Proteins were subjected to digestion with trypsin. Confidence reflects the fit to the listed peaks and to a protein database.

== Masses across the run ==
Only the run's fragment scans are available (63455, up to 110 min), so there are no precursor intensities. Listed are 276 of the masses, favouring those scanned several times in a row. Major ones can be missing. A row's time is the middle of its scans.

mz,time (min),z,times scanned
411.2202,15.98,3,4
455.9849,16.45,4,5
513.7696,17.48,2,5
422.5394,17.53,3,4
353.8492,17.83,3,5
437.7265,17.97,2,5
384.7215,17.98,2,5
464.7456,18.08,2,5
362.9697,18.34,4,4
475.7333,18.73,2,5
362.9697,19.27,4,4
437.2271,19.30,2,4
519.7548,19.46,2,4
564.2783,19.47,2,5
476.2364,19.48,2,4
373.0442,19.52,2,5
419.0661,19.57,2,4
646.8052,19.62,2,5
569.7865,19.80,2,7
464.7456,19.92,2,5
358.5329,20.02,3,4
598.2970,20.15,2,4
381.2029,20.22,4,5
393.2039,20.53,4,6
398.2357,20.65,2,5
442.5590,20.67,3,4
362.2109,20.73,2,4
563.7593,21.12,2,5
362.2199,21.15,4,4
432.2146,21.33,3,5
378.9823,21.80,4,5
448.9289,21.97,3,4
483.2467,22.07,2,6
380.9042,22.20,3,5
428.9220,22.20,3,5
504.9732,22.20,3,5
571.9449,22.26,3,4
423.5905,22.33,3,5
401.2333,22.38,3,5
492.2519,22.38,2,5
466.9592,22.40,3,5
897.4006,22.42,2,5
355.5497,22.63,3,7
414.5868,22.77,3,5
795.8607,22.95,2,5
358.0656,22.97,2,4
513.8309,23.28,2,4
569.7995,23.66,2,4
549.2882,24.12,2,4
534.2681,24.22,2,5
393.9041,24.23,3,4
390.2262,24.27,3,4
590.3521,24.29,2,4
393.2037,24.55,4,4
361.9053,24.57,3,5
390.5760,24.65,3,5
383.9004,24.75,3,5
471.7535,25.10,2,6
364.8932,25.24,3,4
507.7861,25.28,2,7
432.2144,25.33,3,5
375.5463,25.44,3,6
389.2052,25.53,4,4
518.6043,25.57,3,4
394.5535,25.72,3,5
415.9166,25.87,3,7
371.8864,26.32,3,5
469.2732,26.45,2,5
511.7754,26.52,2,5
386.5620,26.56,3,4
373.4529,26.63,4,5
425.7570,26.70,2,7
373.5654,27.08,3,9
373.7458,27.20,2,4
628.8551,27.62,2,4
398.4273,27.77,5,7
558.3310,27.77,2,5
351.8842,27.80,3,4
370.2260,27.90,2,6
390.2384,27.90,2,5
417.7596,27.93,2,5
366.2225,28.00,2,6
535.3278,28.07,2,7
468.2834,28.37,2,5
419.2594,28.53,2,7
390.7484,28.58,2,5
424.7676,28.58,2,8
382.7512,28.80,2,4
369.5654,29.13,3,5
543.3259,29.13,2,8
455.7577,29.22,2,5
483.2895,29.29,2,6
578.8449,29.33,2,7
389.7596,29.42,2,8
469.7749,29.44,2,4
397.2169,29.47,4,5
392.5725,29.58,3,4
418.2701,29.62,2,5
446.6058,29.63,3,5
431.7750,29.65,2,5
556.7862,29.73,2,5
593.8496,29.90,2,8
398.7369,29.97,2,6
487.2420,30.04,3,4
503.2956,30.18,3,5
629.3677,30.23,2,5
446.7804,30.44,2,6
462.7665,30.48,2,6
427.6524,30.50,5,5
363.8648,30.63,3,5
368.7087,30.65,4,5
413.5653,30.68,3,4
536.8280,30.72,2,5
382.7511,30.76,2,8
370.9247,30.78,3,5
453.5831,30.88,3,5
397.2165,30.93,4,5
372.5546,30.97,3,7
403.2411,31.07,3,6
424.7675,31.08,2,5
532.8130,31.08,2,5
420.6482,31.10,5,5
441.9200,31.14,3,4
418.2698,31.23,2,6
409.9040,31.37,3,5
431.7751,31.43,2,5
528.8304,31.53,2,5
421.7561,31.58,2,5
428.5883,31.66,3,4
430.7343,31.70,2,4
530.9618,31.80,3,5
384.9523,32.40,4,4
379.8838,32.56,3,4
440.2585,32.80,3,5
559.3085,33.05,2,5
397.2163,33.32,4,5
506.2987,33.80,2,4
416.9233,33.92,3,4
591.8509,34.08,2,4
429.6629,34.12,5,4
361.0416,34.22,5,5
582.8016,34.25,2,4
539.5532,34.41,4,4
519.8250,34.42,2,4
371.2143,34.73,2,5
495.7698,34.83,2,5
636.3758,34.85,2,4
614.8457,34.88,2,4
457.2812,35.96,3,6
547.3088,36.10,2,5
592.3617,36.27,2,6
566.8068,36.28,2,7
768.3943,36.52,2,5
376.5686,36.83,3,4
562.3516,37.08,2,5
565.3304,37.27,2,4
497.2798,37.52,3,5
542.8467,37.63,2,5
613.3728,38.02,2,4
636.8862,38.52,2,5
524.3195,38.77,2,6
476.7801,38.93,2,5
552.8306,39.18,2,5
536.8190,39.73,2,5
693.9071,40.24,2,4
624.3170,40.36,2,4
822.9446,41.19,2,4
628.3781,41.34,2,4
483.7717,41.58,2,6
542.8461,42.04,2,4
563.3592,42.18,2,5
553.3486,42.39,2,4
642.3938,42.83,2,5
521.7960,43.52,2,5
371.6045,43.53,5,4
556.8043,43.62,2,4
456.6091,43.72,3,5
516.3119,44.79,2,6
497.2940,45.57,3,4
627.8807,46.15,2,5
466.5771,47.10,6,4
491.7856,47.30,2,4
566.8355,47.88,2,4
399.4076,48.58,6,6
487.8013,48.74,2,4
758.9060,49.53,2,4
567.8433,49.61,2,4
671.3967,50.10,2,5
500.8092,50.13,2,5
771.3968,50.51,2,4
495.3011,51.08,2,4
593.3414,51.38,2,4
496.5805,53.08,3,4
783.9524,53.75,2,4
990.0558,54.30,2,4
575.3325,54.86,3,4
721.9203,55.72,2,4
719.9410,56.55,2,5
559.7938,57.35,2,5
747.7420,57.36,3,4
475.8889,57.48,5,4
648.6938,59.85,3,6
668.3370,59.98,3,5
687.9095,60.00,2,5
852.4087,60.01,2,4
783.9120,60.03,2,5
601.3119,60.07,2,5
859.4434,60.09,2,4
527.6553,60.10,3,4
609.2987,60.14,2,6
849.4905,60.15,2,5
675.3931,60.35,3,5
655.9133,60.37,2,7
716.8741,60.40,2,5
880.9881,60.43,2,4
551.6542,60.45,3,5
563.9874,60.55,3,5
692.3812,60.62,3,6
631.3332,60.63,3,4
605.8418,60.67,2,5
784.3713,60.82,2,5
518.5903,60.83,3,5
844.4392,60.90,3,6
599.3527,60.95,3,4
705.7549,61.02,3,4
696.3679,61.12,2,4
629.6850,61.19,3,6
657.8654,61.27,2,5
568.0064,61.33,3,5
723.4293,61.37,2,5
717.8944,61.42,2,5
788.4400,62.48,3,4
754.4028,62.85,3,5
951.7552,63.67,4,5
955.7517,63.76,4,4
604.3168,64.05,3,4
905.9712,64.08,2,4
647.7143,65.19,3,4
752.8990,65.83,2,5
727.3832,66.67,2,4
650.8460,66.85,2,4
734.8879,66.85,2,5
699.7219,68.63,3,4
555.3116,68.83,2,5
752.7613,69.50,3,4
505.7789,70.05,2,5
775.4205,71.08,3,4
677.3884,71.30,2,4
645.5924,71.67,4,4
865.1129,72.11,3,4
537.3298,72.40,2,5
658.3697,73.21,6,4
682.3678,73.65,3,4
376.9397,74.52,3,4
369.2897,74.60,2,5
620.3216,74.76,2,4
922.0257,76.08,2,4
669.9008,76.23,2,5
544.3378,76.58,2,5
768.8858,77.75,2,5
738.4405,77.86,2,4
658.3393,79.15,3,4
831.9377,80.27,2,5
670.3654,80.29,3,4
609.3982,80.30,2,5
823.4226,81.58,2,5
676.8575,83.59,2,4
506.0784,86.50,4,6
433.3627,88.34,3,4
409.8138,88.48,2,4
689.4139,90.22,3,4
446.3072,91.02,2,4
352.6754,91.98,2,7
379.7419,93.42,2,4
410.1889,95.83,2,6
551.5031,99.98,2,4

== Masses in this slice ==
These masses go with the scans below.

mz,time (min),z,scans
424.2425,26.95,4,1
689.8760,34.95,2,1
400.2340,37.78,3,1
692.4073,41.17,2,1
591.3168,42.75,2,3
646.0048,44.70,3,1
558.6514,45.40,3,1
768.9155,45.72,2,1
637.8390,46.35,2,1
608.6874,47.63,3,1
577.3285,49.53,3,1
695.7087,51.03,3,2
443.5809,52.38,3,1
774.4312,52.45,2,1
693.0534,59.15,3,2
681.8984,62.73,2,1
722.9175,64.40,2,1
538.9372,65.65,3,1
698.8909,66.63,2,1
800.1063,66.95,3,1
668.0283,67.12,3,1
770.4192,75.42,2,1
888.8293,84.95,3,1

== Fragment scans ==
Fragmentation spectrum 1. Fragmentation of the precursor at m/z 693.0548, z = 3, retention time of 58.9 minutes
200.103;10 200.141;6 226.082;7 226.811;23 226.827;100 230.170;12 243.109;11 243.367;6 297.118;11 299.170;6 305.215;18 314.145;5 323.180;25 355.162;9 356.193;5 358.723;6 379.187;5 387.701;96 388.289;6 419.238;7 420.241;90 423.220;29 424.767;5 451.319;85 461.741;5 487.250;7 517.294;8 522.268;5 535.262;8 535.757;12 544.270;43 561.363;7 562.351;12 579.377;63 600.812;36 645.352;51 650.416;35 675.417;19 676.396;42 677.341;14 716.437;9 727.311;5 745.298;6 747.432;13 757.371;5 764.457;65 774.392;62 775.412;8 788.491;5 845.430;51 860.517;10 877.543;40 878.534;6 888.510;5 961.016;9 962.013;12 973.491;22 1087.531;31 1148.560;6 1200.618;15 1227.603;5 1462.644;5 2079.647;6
Assignments:
| m/z | ion |
|---|---|
| 451.32 | y1 |
| 579.38 | y2 |
| 650.42 | y3 |
| 764.46 | y4 |
| 877.54 | y5 |
| 420.24 | b1 |
| 517.29 | b2 |
| 645.35 | b3 |
| 774.39 | b4 |
| 845.43 | b5 |
| 973.49 | b6 |
| 1087.53 | b7 |
| 1200.62 | b8 |
| 561.36 | y2-H2O |
| 562.35 | y2-NH3 |
| 747.43 | y4-NH3 |
| 860.52 | y5-NH3 |
| 757.37 | b4-NH3 |
| 200.10 | internal AQ |
| 243.11 | internal QN |
| 299.17 | internal INA |
| 314.15 | internal AQN |
| 355.16 | internal PQE |
| 356.19 | internal QNI |
| 305.22 | tag ion |
Top hit: (tmtpro)-DPQEAQNIINAQK(tmtpro)
Confidence: secure

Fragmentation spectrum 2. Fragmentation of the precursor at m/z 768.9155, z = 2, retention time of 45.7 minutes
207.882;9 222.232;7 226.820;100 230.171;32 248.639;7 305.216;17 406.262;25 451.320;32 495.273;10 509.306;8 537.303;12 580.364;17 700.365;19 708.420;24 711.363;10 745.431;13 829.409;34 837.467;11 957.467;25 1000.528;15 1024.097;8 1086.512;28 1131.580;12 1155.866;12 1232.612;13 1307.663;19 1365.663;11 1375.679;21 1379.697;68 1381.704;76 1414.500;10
Assignments:
| m/z | ion |
|---|---|
| 451.32 | y1 |
| 580.36 | y2 |
| 708.42 | y3 |
| 837.47 | y4 |
| 1000.53 | y5 |
| 1131.58 | y6 |
| 406.26 | b1 |
| 537.30 | b2 |
| 700.37 | b3 |
| 829.41 | b4 |
| 957.47 | b5 |
| 1086.51 | b6 |
| 509.31 | a2 |
| 305.22 | tag ion |
Top hit: (tmtpro)-TMYEQEK(tmtpro)
Confidence: secure

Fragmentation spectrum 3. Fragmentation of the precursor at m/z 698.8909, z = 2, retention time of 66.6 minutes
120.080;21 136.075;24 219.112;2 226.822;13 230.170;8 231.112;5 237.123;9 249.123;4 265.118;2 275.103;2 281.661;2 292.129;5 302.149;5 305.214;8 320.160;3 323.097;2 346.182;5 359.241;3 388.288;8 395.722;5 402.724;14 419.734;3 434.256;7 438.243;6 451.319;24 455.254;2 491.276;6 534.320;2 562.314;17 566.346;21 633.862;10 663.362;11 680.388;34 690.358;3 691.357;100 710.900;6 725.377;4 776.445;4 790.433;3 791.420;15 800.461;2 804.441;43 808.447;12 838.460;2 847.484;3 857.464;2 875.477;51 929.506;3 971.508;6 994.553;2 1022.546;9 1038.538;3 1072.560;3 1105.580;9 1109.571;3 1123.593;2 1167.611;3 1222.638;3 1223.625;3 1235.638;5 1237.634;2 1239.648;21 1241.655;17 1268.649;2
Assignments:
| m/z | ion |
|---|---|
| 359.24 | y3 |
| 800.46 | y7 |
| 929.51 | y8 |
| 725.38 | b3 |
| 838.46 | b4 |
| 1038.54 | b6 |
| 1109.57 | b7 |
| 136.08 | Y immonium |
| 305.21 | tag ion |
Top hit: (tmtpro)-YEQLAEAIR
Confidence: probable
Probably mixed in: (tmtpro)-EGAELAFTYQNDK(tmtpro), 3+, precursor 698.70. Ions: y1 451.32, b2 491.28, b3 562.31, y2 566.35, y3 680.39, b4 691.36, b5 804.44, y4 808.45, b6 875.48, y5 971.51, b7 1022.55, y6 1072.56, b8 1123.59

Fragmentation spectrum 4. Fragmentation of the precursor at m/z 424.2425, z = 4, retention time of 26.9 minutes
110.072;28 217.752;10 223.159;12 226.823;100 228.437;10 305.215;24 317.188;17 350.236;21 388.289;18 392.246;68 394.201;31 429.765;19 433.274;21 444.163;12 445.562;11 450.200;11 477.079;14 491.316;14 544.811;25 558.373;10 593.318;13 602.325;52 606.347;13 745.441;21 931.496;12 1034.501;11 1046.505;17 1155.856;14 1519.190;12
Assignments:
| m/z | ion |
|---|---|
| 429.77 | y4^2+ |
| 544.81 | y6^2+ |
| 602.33 | y7^2+ |
| 392.25 | b1 |
| 491.32 | b2 |
| 606.35 | b3 |
| 593.32 | y7-H2O^2+ |
| 110.07 | H immonium |
| 305.22 | tag ion |
Top hit: (tmtpro)-SVDTENHK(tmtpro)R
Confidence: probable

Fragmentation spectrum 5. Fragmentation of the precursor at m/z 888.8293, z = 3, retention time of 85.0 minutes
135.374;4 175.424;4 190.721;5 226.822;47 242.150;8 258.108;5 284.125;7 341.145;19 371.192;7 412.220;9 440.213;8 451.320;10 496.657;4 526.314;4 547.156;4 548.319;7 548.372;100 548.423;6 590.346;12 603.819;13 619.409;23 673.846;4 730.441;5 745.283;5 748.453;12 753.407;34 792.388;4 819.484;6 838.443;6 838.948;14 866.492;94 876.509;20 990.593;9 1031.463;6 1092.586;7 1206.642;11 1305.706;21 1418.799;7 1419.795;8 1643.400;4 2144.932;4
Assignments:
| m/z | ion |
|---|---|
| 451.32 | y1 |
| 548.37 | y2 |
| 619.41 | y3 |
| 748.45 | y4 |
| 819.48 | y5 |
| 876.51 | y6 |
| 590.35 | b3 |
| 753.41 | b4 |
| 866.49 | b5 |
| 1092.59 | b7 |
| 1206.64 | b9 |
| 1305.71 | b10 |
| 1418.80 | b11 |
| 730.44 | y4-H2O |
| 242.15 | internal IQ |
| 258.11 | internal QE |
| 284.13 | internal PEG |
| 341.15 | internal PEGG |
| 371.19 | internal IQE |
| 440.21 | internal PEGGV |
| 1419.80 | b11 M+1 |
Top hit: (tmtpro)-DGIYLPEGGVIQEIGAEAPK(tmtpro)
Confidence: secure

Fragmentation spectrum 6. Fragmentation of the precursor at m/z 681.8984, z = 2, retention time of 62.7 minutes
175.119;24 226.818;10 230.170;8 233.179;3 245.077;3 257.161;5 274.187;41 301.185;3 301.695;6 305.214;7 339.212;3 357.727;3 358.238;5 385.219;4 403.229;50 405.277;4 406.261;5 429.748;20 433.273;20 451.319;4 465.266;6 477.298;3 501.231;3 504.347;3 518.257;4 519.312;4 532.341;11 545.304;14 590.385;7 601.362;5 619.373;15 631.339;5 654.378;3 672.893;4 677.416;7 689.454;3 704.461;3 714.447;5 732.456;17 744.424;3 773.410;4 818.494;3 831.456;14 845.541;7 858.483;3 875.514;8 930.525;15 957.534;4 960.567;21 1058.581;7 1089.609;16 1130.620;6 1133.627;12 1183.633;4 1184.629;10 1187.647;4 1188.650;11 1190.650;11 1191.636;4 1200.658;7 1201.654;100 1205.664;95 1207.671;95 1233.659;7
Assignments:
| m/z | ion |
|---|---|
| 175.12 | y1 |
| 274.19 | y2 |
| 403.23 | y3 |
| 518.26 | y4 |
| 631.34 | y5 |
| 744.42 | y6 |
| 831.46 | y7 |
| 930.53 | y8 |
| 433.27 | b1 |
| 532.34 | b2 |
| 619.37 | b3 |
| 732.46 | b4 |
| 845.54 | b5 |
| 960.57 | b6 |
| 1089.61 | b7 |
| 257.16 | y2-NH3 |
| 385.22 | y3-H2O |
| 501.23 | y4-NH3 |
| 601.36 | b3-H2O |
| 714.45 | b4-H2O |
| 405.28 | a1 |
| 504.35 | a2 |
| 704.46 | a4 |
| 672.89 | parent-H2O^2+ |
| 305.21 | tag ion |
Top hit: (tmtpro)-QVSIIDEVR
Confidence: secure

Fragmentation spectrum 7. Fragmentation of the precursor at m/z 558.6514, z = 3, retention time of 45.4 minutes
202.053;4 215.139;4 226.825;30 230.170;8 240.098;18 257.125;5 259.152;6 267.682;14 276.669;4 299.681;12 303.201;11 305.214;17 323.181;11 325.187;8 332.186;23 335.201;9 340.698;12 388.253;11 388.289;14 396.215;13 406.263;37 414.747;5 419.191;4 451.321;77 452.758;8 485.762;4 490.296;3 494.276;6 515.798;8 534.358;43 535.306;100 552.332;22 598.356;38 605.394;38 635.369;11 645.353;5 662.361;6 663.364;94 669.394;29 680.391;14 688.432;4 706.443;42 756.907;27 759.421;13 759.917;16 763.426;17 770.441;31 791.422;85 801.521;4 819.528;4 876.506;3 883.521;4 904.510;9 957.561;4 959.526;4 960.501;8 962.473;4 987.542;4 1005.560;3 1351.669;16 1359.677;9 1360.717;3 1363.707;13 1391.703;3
Assignments:
| m/z | ion |
|---|---|
| 451.32 | y1 |
| 598.36 | y2 |
| 299.68 | y2^2+ |
| 669.39 | y3 |
| 335.20 | y3^2+ |
| 770.44 | y4 |
| 883.52 | y5 |
| 406.26 | b1 |
| 535.31 | b2 |
| 663.36 | b3 |
| 791.42 | b4 |
| 904.51 | b5 |
| 1005.56 | b6 |
| 534.36 | y2-CH4SO |
| 267.68 | y2-CH4SO^2+ |
| 605.39 | y3-CH4SO |
| 303.20 | y3-CH4SO^2+ |
| 706.44 | y4-CH4SO |
| 819.53 | y5-CH4SO |
| 645.35 | b3-H2O |
| 987.54 | b6-H2O |
| 635.37 | a3 |
| 763.43 | a4 |
| 215.14 | internal LT |
| 257.13 | internal QQ |
| 305.21 | tag ion |
Top hit: (tmtpro)-TEQQLTAM(ox)K(tmtpro)
Confidence: secure

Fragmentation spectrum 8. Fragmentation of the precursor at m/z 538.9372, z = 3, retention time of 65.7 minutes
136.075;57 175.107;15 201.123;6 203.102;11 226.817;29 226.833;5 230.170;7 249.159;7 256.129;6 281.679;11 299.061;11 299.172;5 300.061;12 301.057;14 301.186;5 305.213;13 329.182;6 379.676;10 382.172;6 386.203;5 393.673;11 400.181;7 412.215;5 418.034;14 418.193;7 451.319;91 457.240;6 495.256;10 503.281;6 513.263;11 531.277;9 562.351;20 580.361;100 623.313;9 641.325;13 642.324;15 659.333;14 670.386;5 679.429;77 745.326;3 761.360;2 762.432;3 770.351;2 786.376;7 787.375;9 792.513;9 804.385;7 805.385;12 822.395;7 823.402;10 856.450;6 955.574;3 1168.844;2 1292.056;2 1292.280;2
Assignments: nothing assigned
Top hit: no reliable match

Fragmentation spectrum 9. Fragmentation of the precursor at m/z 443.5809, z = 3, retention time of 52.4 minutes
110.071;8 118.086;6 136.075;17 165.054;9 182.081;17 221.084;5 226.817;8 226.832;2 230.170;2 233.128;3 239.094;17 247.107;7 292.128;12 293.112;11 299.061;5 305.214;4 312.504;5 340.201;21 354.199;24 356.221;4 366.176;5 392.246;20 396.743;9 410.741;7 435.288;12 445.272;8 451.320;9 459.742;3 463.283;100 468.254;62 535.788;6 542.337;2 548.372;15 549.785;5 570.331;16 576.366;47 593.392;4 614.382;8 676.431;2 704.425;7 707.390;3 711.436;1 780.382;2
Assignments:
| m/z | ion |
|---|---|
| 118.09 | y1 |
| 570.33 | b2 |
| 707.39 | b3 |
| 354.20 | b3^2+ |
| 410.74 | b4^2+ |
| 468.25 | b5^2+ |
| 549.79 | b6^2+ |
| 459.74 | b5-NH3^2+ |
| 542.34 | a2 |
| 366.18 | internal HID |
| 110.07 | H immonium |
| 136.08 | Y immonium |
| 305.21 | tag ion |
Top hit: (tmtpro)-HQHIDYLV
Confidence: secure

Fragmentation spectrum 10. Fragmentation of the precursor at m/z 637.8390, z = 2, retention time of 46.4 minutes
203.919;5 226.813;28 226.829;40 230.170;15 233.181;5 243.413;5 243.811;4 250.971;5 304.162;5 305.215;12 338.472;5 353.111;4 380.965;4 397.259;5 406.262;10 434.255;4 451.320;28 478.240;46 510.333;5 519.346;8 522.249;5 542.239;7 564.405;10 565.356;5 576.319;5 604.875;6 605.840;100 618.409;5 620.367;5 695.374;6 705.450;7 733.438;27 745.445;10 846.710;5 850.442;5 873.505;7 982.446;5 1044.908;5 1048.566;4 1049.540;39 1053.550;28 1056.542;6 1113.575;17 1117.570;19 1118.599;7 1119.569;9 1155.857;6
Assignments:
| m/z | ion |
|---|---|
| 542.24 | y4 |
| 406.26 | b1 |
| 519.35 | b2 |
| 618.41 | b3 |
| 733.44 | b4 |
| 478.24 | y4-CH4SO |
| 705.45 | a4 |
| 605.84 | parent-CH4SO^2+ |
| 305.22 | tag ion |
Top hit: (tmtpro)-TIVDM(ox)GYR
Confidence: probable

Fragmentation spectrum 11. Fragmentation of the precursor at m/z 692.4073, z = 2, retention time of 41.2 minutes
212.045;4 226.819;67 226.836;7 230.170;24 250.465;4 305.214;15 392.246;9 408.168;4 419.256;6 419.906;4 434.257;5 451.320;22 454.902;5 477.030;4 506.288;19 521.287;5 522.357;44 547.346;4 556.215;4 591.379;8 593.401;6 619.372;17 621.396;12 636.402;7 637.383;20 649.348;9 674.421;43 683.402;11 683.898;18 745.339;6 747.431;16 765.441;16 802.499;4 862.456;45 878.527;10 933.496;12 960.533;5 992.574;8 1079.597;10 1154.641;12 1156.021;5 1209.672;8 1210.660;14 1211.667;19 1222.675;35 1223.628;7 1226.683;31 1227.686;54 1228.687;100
Assignments:
| m/z | ion |
|---|---|
| 451.32 | y1 |
| 522.36 | y2 |
| 637.38 | y3 |
| 765.44 | y4 |
| 878.53 | y5 |
| 992.57 | y6 |
| 392.25 | b1 |
| 506.29 | b2 |
| 619.37 | b3 |
| 747.43 | b4 |
| 862.46 | b5 |
| 933.50 | b6 |
| 591.38 | a3 |
| 683.40 | parent-H2O^2+ |
| 683.90 | parent-NH3^2+ |
| 305.21 | tag ion |
Top hit: (tmtpro)-SNLQDAK(tmtpro)
Confidence: secure

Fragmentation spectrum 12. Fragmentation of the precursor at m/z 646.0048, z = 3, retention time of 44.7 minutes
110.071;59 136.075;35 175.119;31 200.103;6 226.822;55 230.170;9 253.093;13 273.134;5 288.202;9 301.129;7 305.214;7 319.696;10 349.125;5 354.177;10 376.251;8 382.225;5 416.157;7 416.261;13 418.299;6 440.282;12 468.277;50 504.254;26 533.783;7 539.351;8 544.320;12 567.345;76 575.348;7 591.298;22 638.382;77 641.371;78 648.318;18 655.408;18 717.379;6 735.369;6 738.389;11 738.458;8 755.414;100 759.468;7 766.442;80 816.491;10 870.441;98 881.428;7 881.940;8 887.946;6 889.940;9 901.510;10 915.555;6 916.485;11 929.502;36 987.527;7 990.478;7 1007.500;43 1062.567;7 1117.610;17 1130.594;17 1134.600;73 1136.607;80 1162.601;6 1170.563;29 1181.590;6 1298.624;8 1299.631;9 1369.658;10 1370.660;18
Assignments:
| m/z | ion |
|---|---|
| 175.12 | y1 |
| 288.20 | y2 |
| 416.26 | y3 |
| 544.32 | y4 |
| 641.37 | y5 |
| 755.41 | y6 |
| 870.44 | y7 |
| 1007.50 | y8 |
| 504.25 | y8^2+ |
| 1170.56 | y9 |
| 1298.62 | y10 |
| 1369.66 | y11 |
| 468.28 | b1 |
| 567.35 | b2 |
| 638.38 | b3 |
| 766.44 | b4 |
| 929.50 | b5 |
| 533.78 | b6^2+ |
| 1181.59 | b7 |
| 591.30 | b7^2+ |
| 648.32 | b8^2+ |
| 738.39 | y6-NH3 |
| 990.48 | y8-NH3 |
| 440.28 | a1 |
| 539.35 | a2 |
| 901.51 | a5 |
| 200.10 | internal AQ |
| 253.09 | internal HD |
| 273.13 | internal YH-CO |
| 301.13 | internal YH |
| 354.18 | internal PQQ |
| 416.16 | internal YHD |
| 110.07 | H immonium |
| 136.08 | Y immonium |
| 305.21 | tag ion |
| 1299.63 | y10 M+1 |
Top hit: (tmtpro)-YVAQYHDNPQQLR
Confidence: secure

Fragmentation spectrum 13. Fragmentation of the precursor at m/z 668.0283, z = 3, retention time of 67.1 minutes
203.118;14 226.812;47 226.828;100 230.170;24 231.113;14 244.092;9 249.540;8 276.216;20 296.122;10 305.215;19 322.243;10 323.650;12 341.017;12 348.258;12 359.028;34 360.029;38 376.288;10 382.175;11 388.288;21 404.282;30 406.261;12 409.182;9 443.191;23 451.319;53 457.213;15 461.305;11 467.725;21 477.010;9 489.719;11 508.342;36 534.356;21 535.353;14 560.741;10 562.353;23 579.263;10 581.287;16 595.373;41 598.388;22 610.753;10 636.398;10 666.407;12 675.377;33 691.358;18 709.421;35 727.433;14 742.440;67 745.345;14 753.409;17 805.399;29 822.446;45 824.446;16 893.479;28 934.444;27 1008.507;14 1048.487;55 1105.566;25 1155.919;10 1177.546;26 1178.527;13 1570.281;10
Assignments:
| m/z | ion |
|---|---|
| 451.32 | y1 |
| 508.34 | y2 |
| 595.37 | y3 |
| 742.44 | y4 |
| 404.28 | b1 |
| 461.31 | b2 |
| 691.36 | b4 |
| 805.40 | b5 |
| 934.44 | b6 |
| 1048.49 | b7 |
| 376.29 | a1 |
| 305.22 | tag ion |
Top hit: (tmtpro)-VGN(deam)DNENLVFSGK(tmtpro)
Confidence: probable

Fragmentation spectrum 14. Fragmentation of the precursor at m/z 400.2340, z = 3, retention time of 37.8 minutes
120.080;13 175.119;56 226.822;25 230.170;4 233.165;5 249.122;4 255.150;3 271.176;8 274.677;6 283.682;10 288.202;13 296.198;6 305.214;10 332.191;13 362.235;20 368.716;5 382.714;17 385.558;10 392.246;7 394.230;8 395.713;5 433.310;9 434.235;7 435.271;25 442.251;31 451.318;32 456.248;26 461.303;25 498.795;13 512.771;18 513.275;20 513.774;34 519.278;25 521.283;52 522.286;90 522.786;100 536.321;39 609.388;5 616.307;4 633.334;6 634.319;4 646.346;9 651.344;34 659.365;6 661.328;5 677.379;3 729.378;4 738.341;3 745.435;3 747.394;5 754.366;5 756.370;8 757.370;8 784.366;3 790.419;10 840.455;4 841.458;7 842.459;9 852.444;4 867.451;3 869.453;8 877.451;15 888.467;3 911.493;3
Assignments:
| m/z | ion |
|---|---|
| 175.12 | y1 |
| 288.20 | y2 |
| 435.27 | y3 |
| 536.32 | y4 |
| 651.34 | y5 |
| 392.25 | b1 |
| 274.68 | b2^2+ |
| 332.19 | b3^2+ |
| 382.71 | b4^2+ |
| 911.49 | b5 |
| 456.25 | b5^2+ |
| 271.18 | y2-NH3 |
| 633.33 | y5-H2O |
| 634.32 | y5-NH3 |
| 790.42 | y6-NH3 |
| 395.71 | y6-NH3^2+ |
| 646.35 | b3-NH3 |
| 747.39 | b4-NH3 |
| 394.23 | parent-H2O^3+ |
| 120.08 | F immonium |
| 305.21 | tag ion |
Top hit: (tmtpro)-SRDTFIR
Confidence: secure

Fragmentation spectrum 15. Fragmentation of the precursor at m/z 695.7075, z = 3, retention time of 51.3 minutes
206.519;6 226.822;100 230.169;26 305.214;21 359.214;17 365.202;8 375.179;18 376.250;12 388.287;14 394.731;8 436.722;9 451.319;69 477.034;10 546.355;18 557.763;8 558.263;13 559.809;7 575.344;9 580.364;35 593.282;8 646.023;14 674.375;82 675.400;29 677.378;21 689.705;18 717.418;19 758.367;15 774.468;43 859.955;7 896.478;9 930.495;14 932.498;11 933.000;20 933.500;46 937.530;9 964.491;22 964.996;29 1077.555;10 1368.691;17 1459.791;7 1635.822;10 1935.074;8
Assignments:
| m/z | ion |
|---|---|
| 451.32 | y1 |
| 580.36 | y2 |
| 717.42 | y3 |
| 359.21 | y3^2+ |
| 394.73 | y4^2+ |
| 1077.56 | y7 |
| 376.25 | b1 |
| 546.36 | b3 |
| 675.40 | b4 |
| 774.47 | b5 |
| 937.53 | b6 |
| 1368.69 | b11 |
| 689.71 | parent-H2O^3+ |
| 305.21 | tag ion |
Top hit: (tmtpro)-AVAEVYASSDAHEK(tmtpro)
Confidence: secure

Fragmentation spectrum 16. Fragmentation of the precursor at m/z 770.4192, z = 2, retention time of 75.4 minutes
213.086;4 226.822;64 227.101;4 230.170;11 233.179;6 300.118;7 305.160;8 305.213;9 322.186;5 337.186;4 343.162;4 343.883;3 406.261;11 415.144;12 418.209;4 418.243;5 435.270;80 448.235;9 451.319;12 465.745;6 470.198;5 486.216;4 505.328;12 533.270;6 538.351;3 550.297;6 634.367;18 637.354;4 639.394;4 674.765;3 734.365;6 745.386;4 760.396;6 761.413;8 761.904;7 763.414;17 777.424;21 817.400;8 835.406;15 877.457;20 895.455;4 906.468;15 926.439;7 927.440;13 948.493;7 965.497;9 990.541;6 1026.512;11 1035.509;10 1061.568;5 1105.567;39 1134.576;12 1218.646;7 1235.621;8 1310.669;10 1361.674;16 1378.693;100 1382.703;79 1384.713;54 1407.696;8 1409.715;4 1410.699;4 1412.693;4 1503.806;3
Assignments:
| m/z | ion |
|---|---|
| 322.19 | y2 |
| 435.27 | y3 |
| 550.30 | y4 |
| 777.42 | y6 |
| 906.47 | y7 |
| 1035.51 | y8 |
| 1134.58 | y9 |
| 406.26 | b1 |
| 505.33 | b2 |
| 634.37 | b3 |
| 763.41 | b4 |
| 877.46 | b5 |
| 990.54 | b6 |
| 1105.57 | b7 |
| 1218.65 | b8 |
| 305.16 | y2-NH3 |
| 418.24 | y3-NH3 |
| 533.27 | y4-NH3 |
| 760.40 | y6-NH3 |
| 761.41 | parent-H2O^2+ |
| 761.90 | parent-NH3^2+ |
| 343.16 | internal NLD |
| 486.22 | internal EENL |
| 305.21 | tag ion |
Top hit: (tmtpro)-TVEENLDLFR
Confidence: secure

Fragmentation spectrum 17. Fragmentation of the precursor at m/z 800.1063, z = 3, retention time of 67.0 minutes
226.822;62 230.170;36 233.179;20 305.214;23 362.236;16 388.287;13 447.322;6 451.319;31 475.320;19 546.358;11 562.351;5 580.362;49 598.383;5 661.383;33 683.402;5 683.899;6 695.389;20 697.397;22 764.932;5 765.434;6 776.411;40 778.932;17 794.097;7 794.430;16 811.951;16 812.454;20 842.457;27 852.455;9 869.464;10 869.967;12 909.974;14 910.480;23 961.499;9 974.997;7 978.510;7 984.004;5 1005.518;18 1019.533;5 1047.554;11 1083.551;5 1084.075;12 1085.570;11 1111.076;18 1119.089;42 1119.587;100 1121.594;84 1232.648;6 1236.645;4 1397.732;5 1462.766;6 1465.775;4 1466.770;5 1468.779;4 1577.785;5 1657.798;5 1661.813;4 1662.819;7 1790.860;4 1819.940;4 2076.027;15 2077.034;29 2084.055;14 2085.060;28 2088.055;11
Assignments:
| m/z | ion |
|---|---|
| 451.32 | y1 |
| 580.36 | y2 |
| 695.39 | y3 |
| 842.46 | y4 |
| 1005.52 | y5 |
| 811.95 | y8^2+ |
| 869.46 | y9^2+ |
| 362.24 | b1 |
| 475.32 | b2 |
| 546.36 | b3 |
| 661.38 | b4 |
| 776.41 | b5 |
| 697.40 | b8^2+ |
| 778.93 | b9^2+ |
| 909.97 | b11^2+ |
| 562.35 | y2-H2O |
| 447.32 | a2 |
| 794.10 | parent-H2O^3+ |
| 794.43 | parent-NH3^3+ |
| 305.21 | tag ion |
| 812.45 | y8^2+ M+1 |
| 869.97 | y9^2+ M+1 |
| 910.48 | b11^2+ M+1 |
Top hit: (tmtpro)-GLADDANK(tmtpro)YFDEK(tmtpro)
Confidence: secure

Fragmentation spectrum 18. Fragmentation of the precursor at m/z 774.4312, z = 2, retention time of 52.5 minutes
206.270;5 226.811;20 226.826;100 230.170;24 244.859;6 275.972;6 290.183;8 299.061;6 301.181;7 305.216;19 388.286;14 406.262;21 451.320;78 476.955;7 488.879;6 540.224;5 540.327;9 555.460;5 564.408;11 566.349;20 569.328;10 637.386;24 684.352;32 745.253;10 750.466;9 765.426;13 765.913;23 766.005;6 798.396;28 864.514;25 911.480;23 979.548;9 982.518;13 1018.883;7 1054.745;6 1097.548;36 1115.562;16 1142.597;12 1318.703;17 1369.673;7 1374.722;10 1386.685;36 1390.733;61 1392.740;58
Assignments:
| m/z | ion |
|---|---|
| 451.32 | y1 |
| 566.35 | y2 |
| 637.39 | y3 |
| 750.47 | y4 |
| 864.51 | y5 |
| 979.55 | y6 |
| 1142.60 | y7 |
| 406.26 | b1 |
| 569.33 | b2 |
| 684.35 | b3 |
| 798.40 | b4 |
| 911.48 | b5 |
| 982.52 | b6 |
| 1097.55 | b7 |
| 765.43 | parent-H2O^2+ |
| 765.91 | parent-NH3^2+ |
| 305.22 | tag ion |
Top hit: (tmtpro)-TYDNLADK(tmtpro)
Confidence: secure

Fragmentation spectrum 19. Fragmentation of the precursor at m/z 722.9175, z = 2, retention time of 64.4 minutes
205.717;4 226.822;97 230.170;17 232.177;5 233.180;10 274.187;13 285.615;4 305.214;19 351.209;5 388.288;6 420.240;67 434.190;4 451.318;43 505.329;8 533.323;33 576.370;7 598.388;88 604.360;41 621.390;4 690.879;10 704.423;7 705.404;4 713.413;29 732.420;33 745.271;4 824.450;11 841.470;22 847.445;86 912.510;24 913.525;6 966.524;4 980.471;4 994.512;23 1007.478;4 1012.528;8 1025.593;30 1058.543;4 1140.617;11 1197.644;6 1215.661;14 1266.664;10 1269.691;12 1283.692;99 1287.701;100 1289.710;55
Assignments:
| m/z | ion |
|---|---|
| 451.32 | y1 |
| 598.39 | y2 |
| 713.41 | y3 |
| 841.47 | y4 |
| 912.51 | y5 |
| 1025.59 | y6 |
| 420.24 | b1 |
| 533.32 | b2 |
| 604.36 | b3 |
| 732.42 | b4 |
| 847.45 | b5 |
| 994.51 | b6 |
| 824.45 | y4-NH3 |
| 505.33 | a2 |
| 576.37 | a3 |
| 704.42 | a4 |
| 966.52 | a6 |
| 305.21 | tag ion |
Top hit: (tmtpro)-DLAQDFK(tmtpro)
Confidence: probable

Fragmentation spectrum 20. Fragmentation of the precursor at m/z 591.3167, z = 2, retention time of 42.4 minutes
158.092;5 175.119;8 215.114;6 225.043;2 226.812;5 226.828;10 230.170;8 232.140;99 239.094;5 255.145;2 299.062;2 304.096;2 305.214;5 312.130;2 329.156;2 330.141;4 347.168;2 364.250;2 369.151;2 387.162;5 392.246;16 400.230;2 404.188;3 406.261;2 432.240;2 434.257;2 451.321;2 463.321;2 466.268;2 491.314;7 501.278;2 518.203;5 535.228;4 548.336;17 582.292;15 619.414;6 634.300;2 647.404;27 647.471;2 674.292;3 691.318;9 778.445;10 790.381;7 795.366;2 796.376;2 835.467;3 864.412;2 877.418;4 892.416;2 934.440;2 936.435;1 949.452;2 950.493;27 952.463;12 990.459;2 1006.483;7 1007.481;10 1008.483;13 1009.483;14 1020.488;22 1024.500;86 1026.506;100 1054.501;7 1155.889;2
Assignments:
| m/z | ion |
|---|---|
| 175.12 | y1 |
| 232.14 | y2 |
| 347.17 | y3 |
| 404.19 | y4 |
| 535.23 | y5 |
| 634.30 | y6 |
| 691.32 | y7 |
| 790.38 | y8 |
| 392.25 | b1 |
| 491.31 | b2 |
| 548.34 | b3 |
| 647.40 | b4 |
| 778.45 | b5 |
| 835.47 | b6 |
| 950.49 | b7 |
| 158.09 | y1-NH3 |
| 215.11 | y2-NH3 |
| 329.16 | y3-H2O |
| 330.14 | y3-NH3 |
| 387.16 | y4-NH3 |
| 518.20 | y5-NH3 |
| 674.29 | y7-NH3 |
| 364.25 | a1 |
| 463.32 | a2 |
| 304.10 | internal MGD |
| 305.21 | tag ion |
Top hit: (tmtpro)-SVGVMGDGR
Confidence: secure

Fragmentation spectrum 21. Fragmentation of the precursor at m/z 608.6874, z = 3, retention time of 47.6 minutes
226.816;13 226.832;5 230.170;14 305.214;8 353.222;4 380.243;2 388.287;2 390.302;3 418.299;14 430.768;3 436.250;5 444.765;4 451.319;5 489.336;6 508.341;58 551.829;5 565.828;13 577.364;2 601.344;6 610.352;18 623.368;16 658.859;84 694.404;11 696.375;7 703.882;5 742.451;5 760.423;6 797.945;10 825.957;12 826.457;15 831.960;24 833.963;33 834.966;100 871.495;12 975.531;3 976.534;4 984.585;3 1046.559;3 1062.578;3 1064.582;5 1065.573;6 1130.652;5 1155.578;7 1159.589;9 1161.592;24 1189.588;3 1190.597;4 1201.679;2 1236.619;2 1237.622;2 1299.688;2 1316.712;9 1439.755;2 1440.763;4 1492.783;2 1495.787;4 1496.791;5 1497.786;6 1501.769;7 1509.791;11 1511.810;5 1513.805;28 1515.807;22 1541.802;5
Assignments:
| m/z | ion |
|---|---|
| 451.32 | y1 |
| 508.34 | y2 |
| 623.37 | y3 |
| 694.40 | y4 |
| 1065.57 | y7 |
| 703.88 | y10^2+ |
| 418.30 | b1 |
| 489.34 | b2 |
| 380.24 | b4^2+ |
| 444.77 | b5^2+ |
| 1130.65 | b7 |
| 565.83 | b7^2+ |
| 1201.68 | b8 |
| 601.34 | b8^2+ |
| 1316.71 | b9 |
| 658.86 | b9^2+ |
| 742.45 | b4-NH3 |
| 871.50 | b5-NH3 |
| 436.25 | b5-NH3^2+ |
| 984.59 | b6-NH3 |
| 1299.69 | b9-NH3 |
| 390.30 | a1 |
| 305.21 | tag ion |
Top hit: (tmtpro)-IANRELEAN(deam)GK(tmtpro)
Confidence: secure

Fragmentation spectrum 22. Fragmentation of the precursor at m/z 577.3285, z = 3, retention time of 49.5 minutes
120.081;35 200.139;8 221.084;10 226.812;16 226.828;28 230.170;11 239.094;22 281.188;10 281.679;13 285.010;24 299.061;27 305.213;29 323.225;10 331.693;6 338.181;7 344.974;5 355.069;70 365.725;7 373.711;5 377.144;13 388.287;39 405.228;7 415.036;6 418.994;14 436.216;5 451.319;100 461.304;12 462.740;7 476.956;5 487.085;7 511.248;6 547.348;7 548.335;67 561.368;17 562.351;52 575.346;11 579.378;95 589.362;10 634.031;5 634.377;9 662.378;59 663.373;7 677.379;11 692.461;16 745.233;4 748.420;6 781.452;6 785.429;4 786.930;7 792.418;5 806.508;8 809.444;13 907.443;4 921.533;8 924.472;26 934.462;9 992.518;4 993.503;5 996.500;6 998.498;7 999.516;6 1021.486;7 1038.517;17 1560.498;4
Assignments:
| m/z | ion |
|---|---|
| 451.32 | y1 |
| 579.38 | y2 |
| 692.46 | y3 |
| 806.51 | y4 |
| 921.53 | y5 |
| 548.34 | b2 |
| 662.38 | b3 |
| 331.69 | b3^2+ |
| 809.44 | b4 |
| 405.23 | b4^2+ |
| 924.47 | b5 |
| 462.74 | b5^2+ |
| 1038.52 | b6 |
| 561.37 | y2-H2O |
| 562.35 | y2-NH3 |
| 281.68 | y2-NH3^2+ |
| 792.42 | b4-NH3 |
| 907.44 | b5-NH3 |
| 1021.49 | b6-NH3 |
| 511.25 | b6-NH3^2+ |
| 634.38 | a3 |
| 781.45 | a4 |
| 377.14 | internal NFD |
| 547.35 | internal K(tmtpro)N |
| 120.08 | F immonium |
| 305.21 | tag ion |
Top hit: DK(tmtpro)NFDNIQK(tmtpro)
Confidence: secure

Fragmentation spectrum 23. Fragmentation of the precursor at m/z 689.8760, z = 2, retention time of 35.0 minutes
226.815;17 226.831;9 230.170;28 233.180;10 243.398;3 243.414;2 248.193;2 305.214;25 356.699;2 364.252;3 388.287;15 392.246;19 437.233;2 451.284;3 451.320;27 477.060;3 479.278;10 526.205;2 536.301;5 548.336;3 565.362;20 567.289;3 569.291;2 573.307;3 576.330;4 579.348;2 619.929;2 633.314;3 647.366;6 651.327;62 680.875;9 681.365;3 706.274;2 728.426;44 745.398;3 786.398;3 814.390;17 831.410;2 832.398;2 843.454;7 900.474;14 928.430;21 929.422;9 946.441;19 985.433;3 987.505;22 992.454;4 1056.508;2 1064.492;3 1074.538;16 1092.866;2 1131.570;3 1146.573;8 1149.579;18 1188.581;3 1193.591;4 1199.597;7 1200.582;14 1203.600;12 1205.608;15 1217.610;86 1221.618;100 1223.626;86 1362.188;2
Assignments:
| m/z | ion |
|---|---|
| 451.32 | y1 |
| 565.36 | y2 |
| 728.43 | y3 |
| 843.45 | y4 |
| 900.47 | y5 |
| 987.51 | y6 |
| 392.25 | b1 |
| 479.28 | b2 |
| 536.30 | b3 |
| 651.33 | b4 |
| 814.39 | b5 |
| 928.43 | b6 |
| 548.34 | y2-NH3 |
| 633.31 | b4-H2O |
| 364.25 | a1 |
| 451.28 | a2 |
| 786.40 | a5 |
| 680.88 | parent-H2O^2+ |
| 681.37 | parent-NH3^2+ |
| 305.21 | tag ion |
Top hit: (tmtpro)-SSGDYNK(tmtpro)
Confidence: secure

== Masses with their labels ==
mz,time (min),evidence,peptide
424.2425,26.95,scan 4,(tmtpro)-SVDTENHK(tmtpro)R
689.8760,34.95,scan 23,(tmtpro)-SSGDYNK(tmtpro)
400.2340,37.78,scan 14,(tmtpro)-SRDTFIR
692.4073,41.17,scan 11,(tmtpro)-SNLQDAK(tmtpro)
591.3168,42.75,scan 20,(tmtpro)-SVGVMGDGR
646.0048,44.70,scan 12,(tmtpro)-YVAQYHDNPQQLR
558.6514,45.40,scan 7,(tmtpro)-TEQQLTAM(ox)K(tmtpro)
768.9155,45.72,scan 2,(tmtpro)-TMYEQEK(tmtpro)
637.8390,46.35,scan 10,(tmtpro)-TIVDM(ox)GYR
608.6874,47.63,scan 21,(tmtpro)-IANRELEAN(deam)GK(tmtpro)
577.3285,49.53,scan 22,DK(tmtpro)NFDNIQK(tmtpro)
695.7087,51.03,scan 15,(tmtpro)-AVAEVYASSDAHEK(tmtpro)
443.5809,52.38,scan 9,(tmtpro)-HQHIDYLV
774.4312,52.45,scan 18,(tmtpro)-TYDNLADK(tmtpro)
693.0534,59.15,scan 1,(tmtpro)-DPQEAQNIINAQK(tmtpro)
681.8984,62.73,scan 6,(tmtpro)-QVSIIDEVR
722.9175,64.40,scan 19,(tmtpro)-DLAQDFK(tmtpro)
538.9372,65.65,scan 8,no label
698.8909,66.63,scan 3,(tmtpro)-YEQLAEAIR
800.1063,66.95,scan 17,(tmtpro)-GLADDANK(tmtpro)YFDEK(tmtpro)
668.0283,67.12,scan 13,(tmtpro)-VGN(deam)DNENLVFSGK(tmtpro)
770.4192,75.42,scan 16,(tmtpro)-TVEENLDLFR
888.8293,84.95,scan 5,(tmtpro)-DGIYLPEGGVIQEIGAEAPK(tmtpro)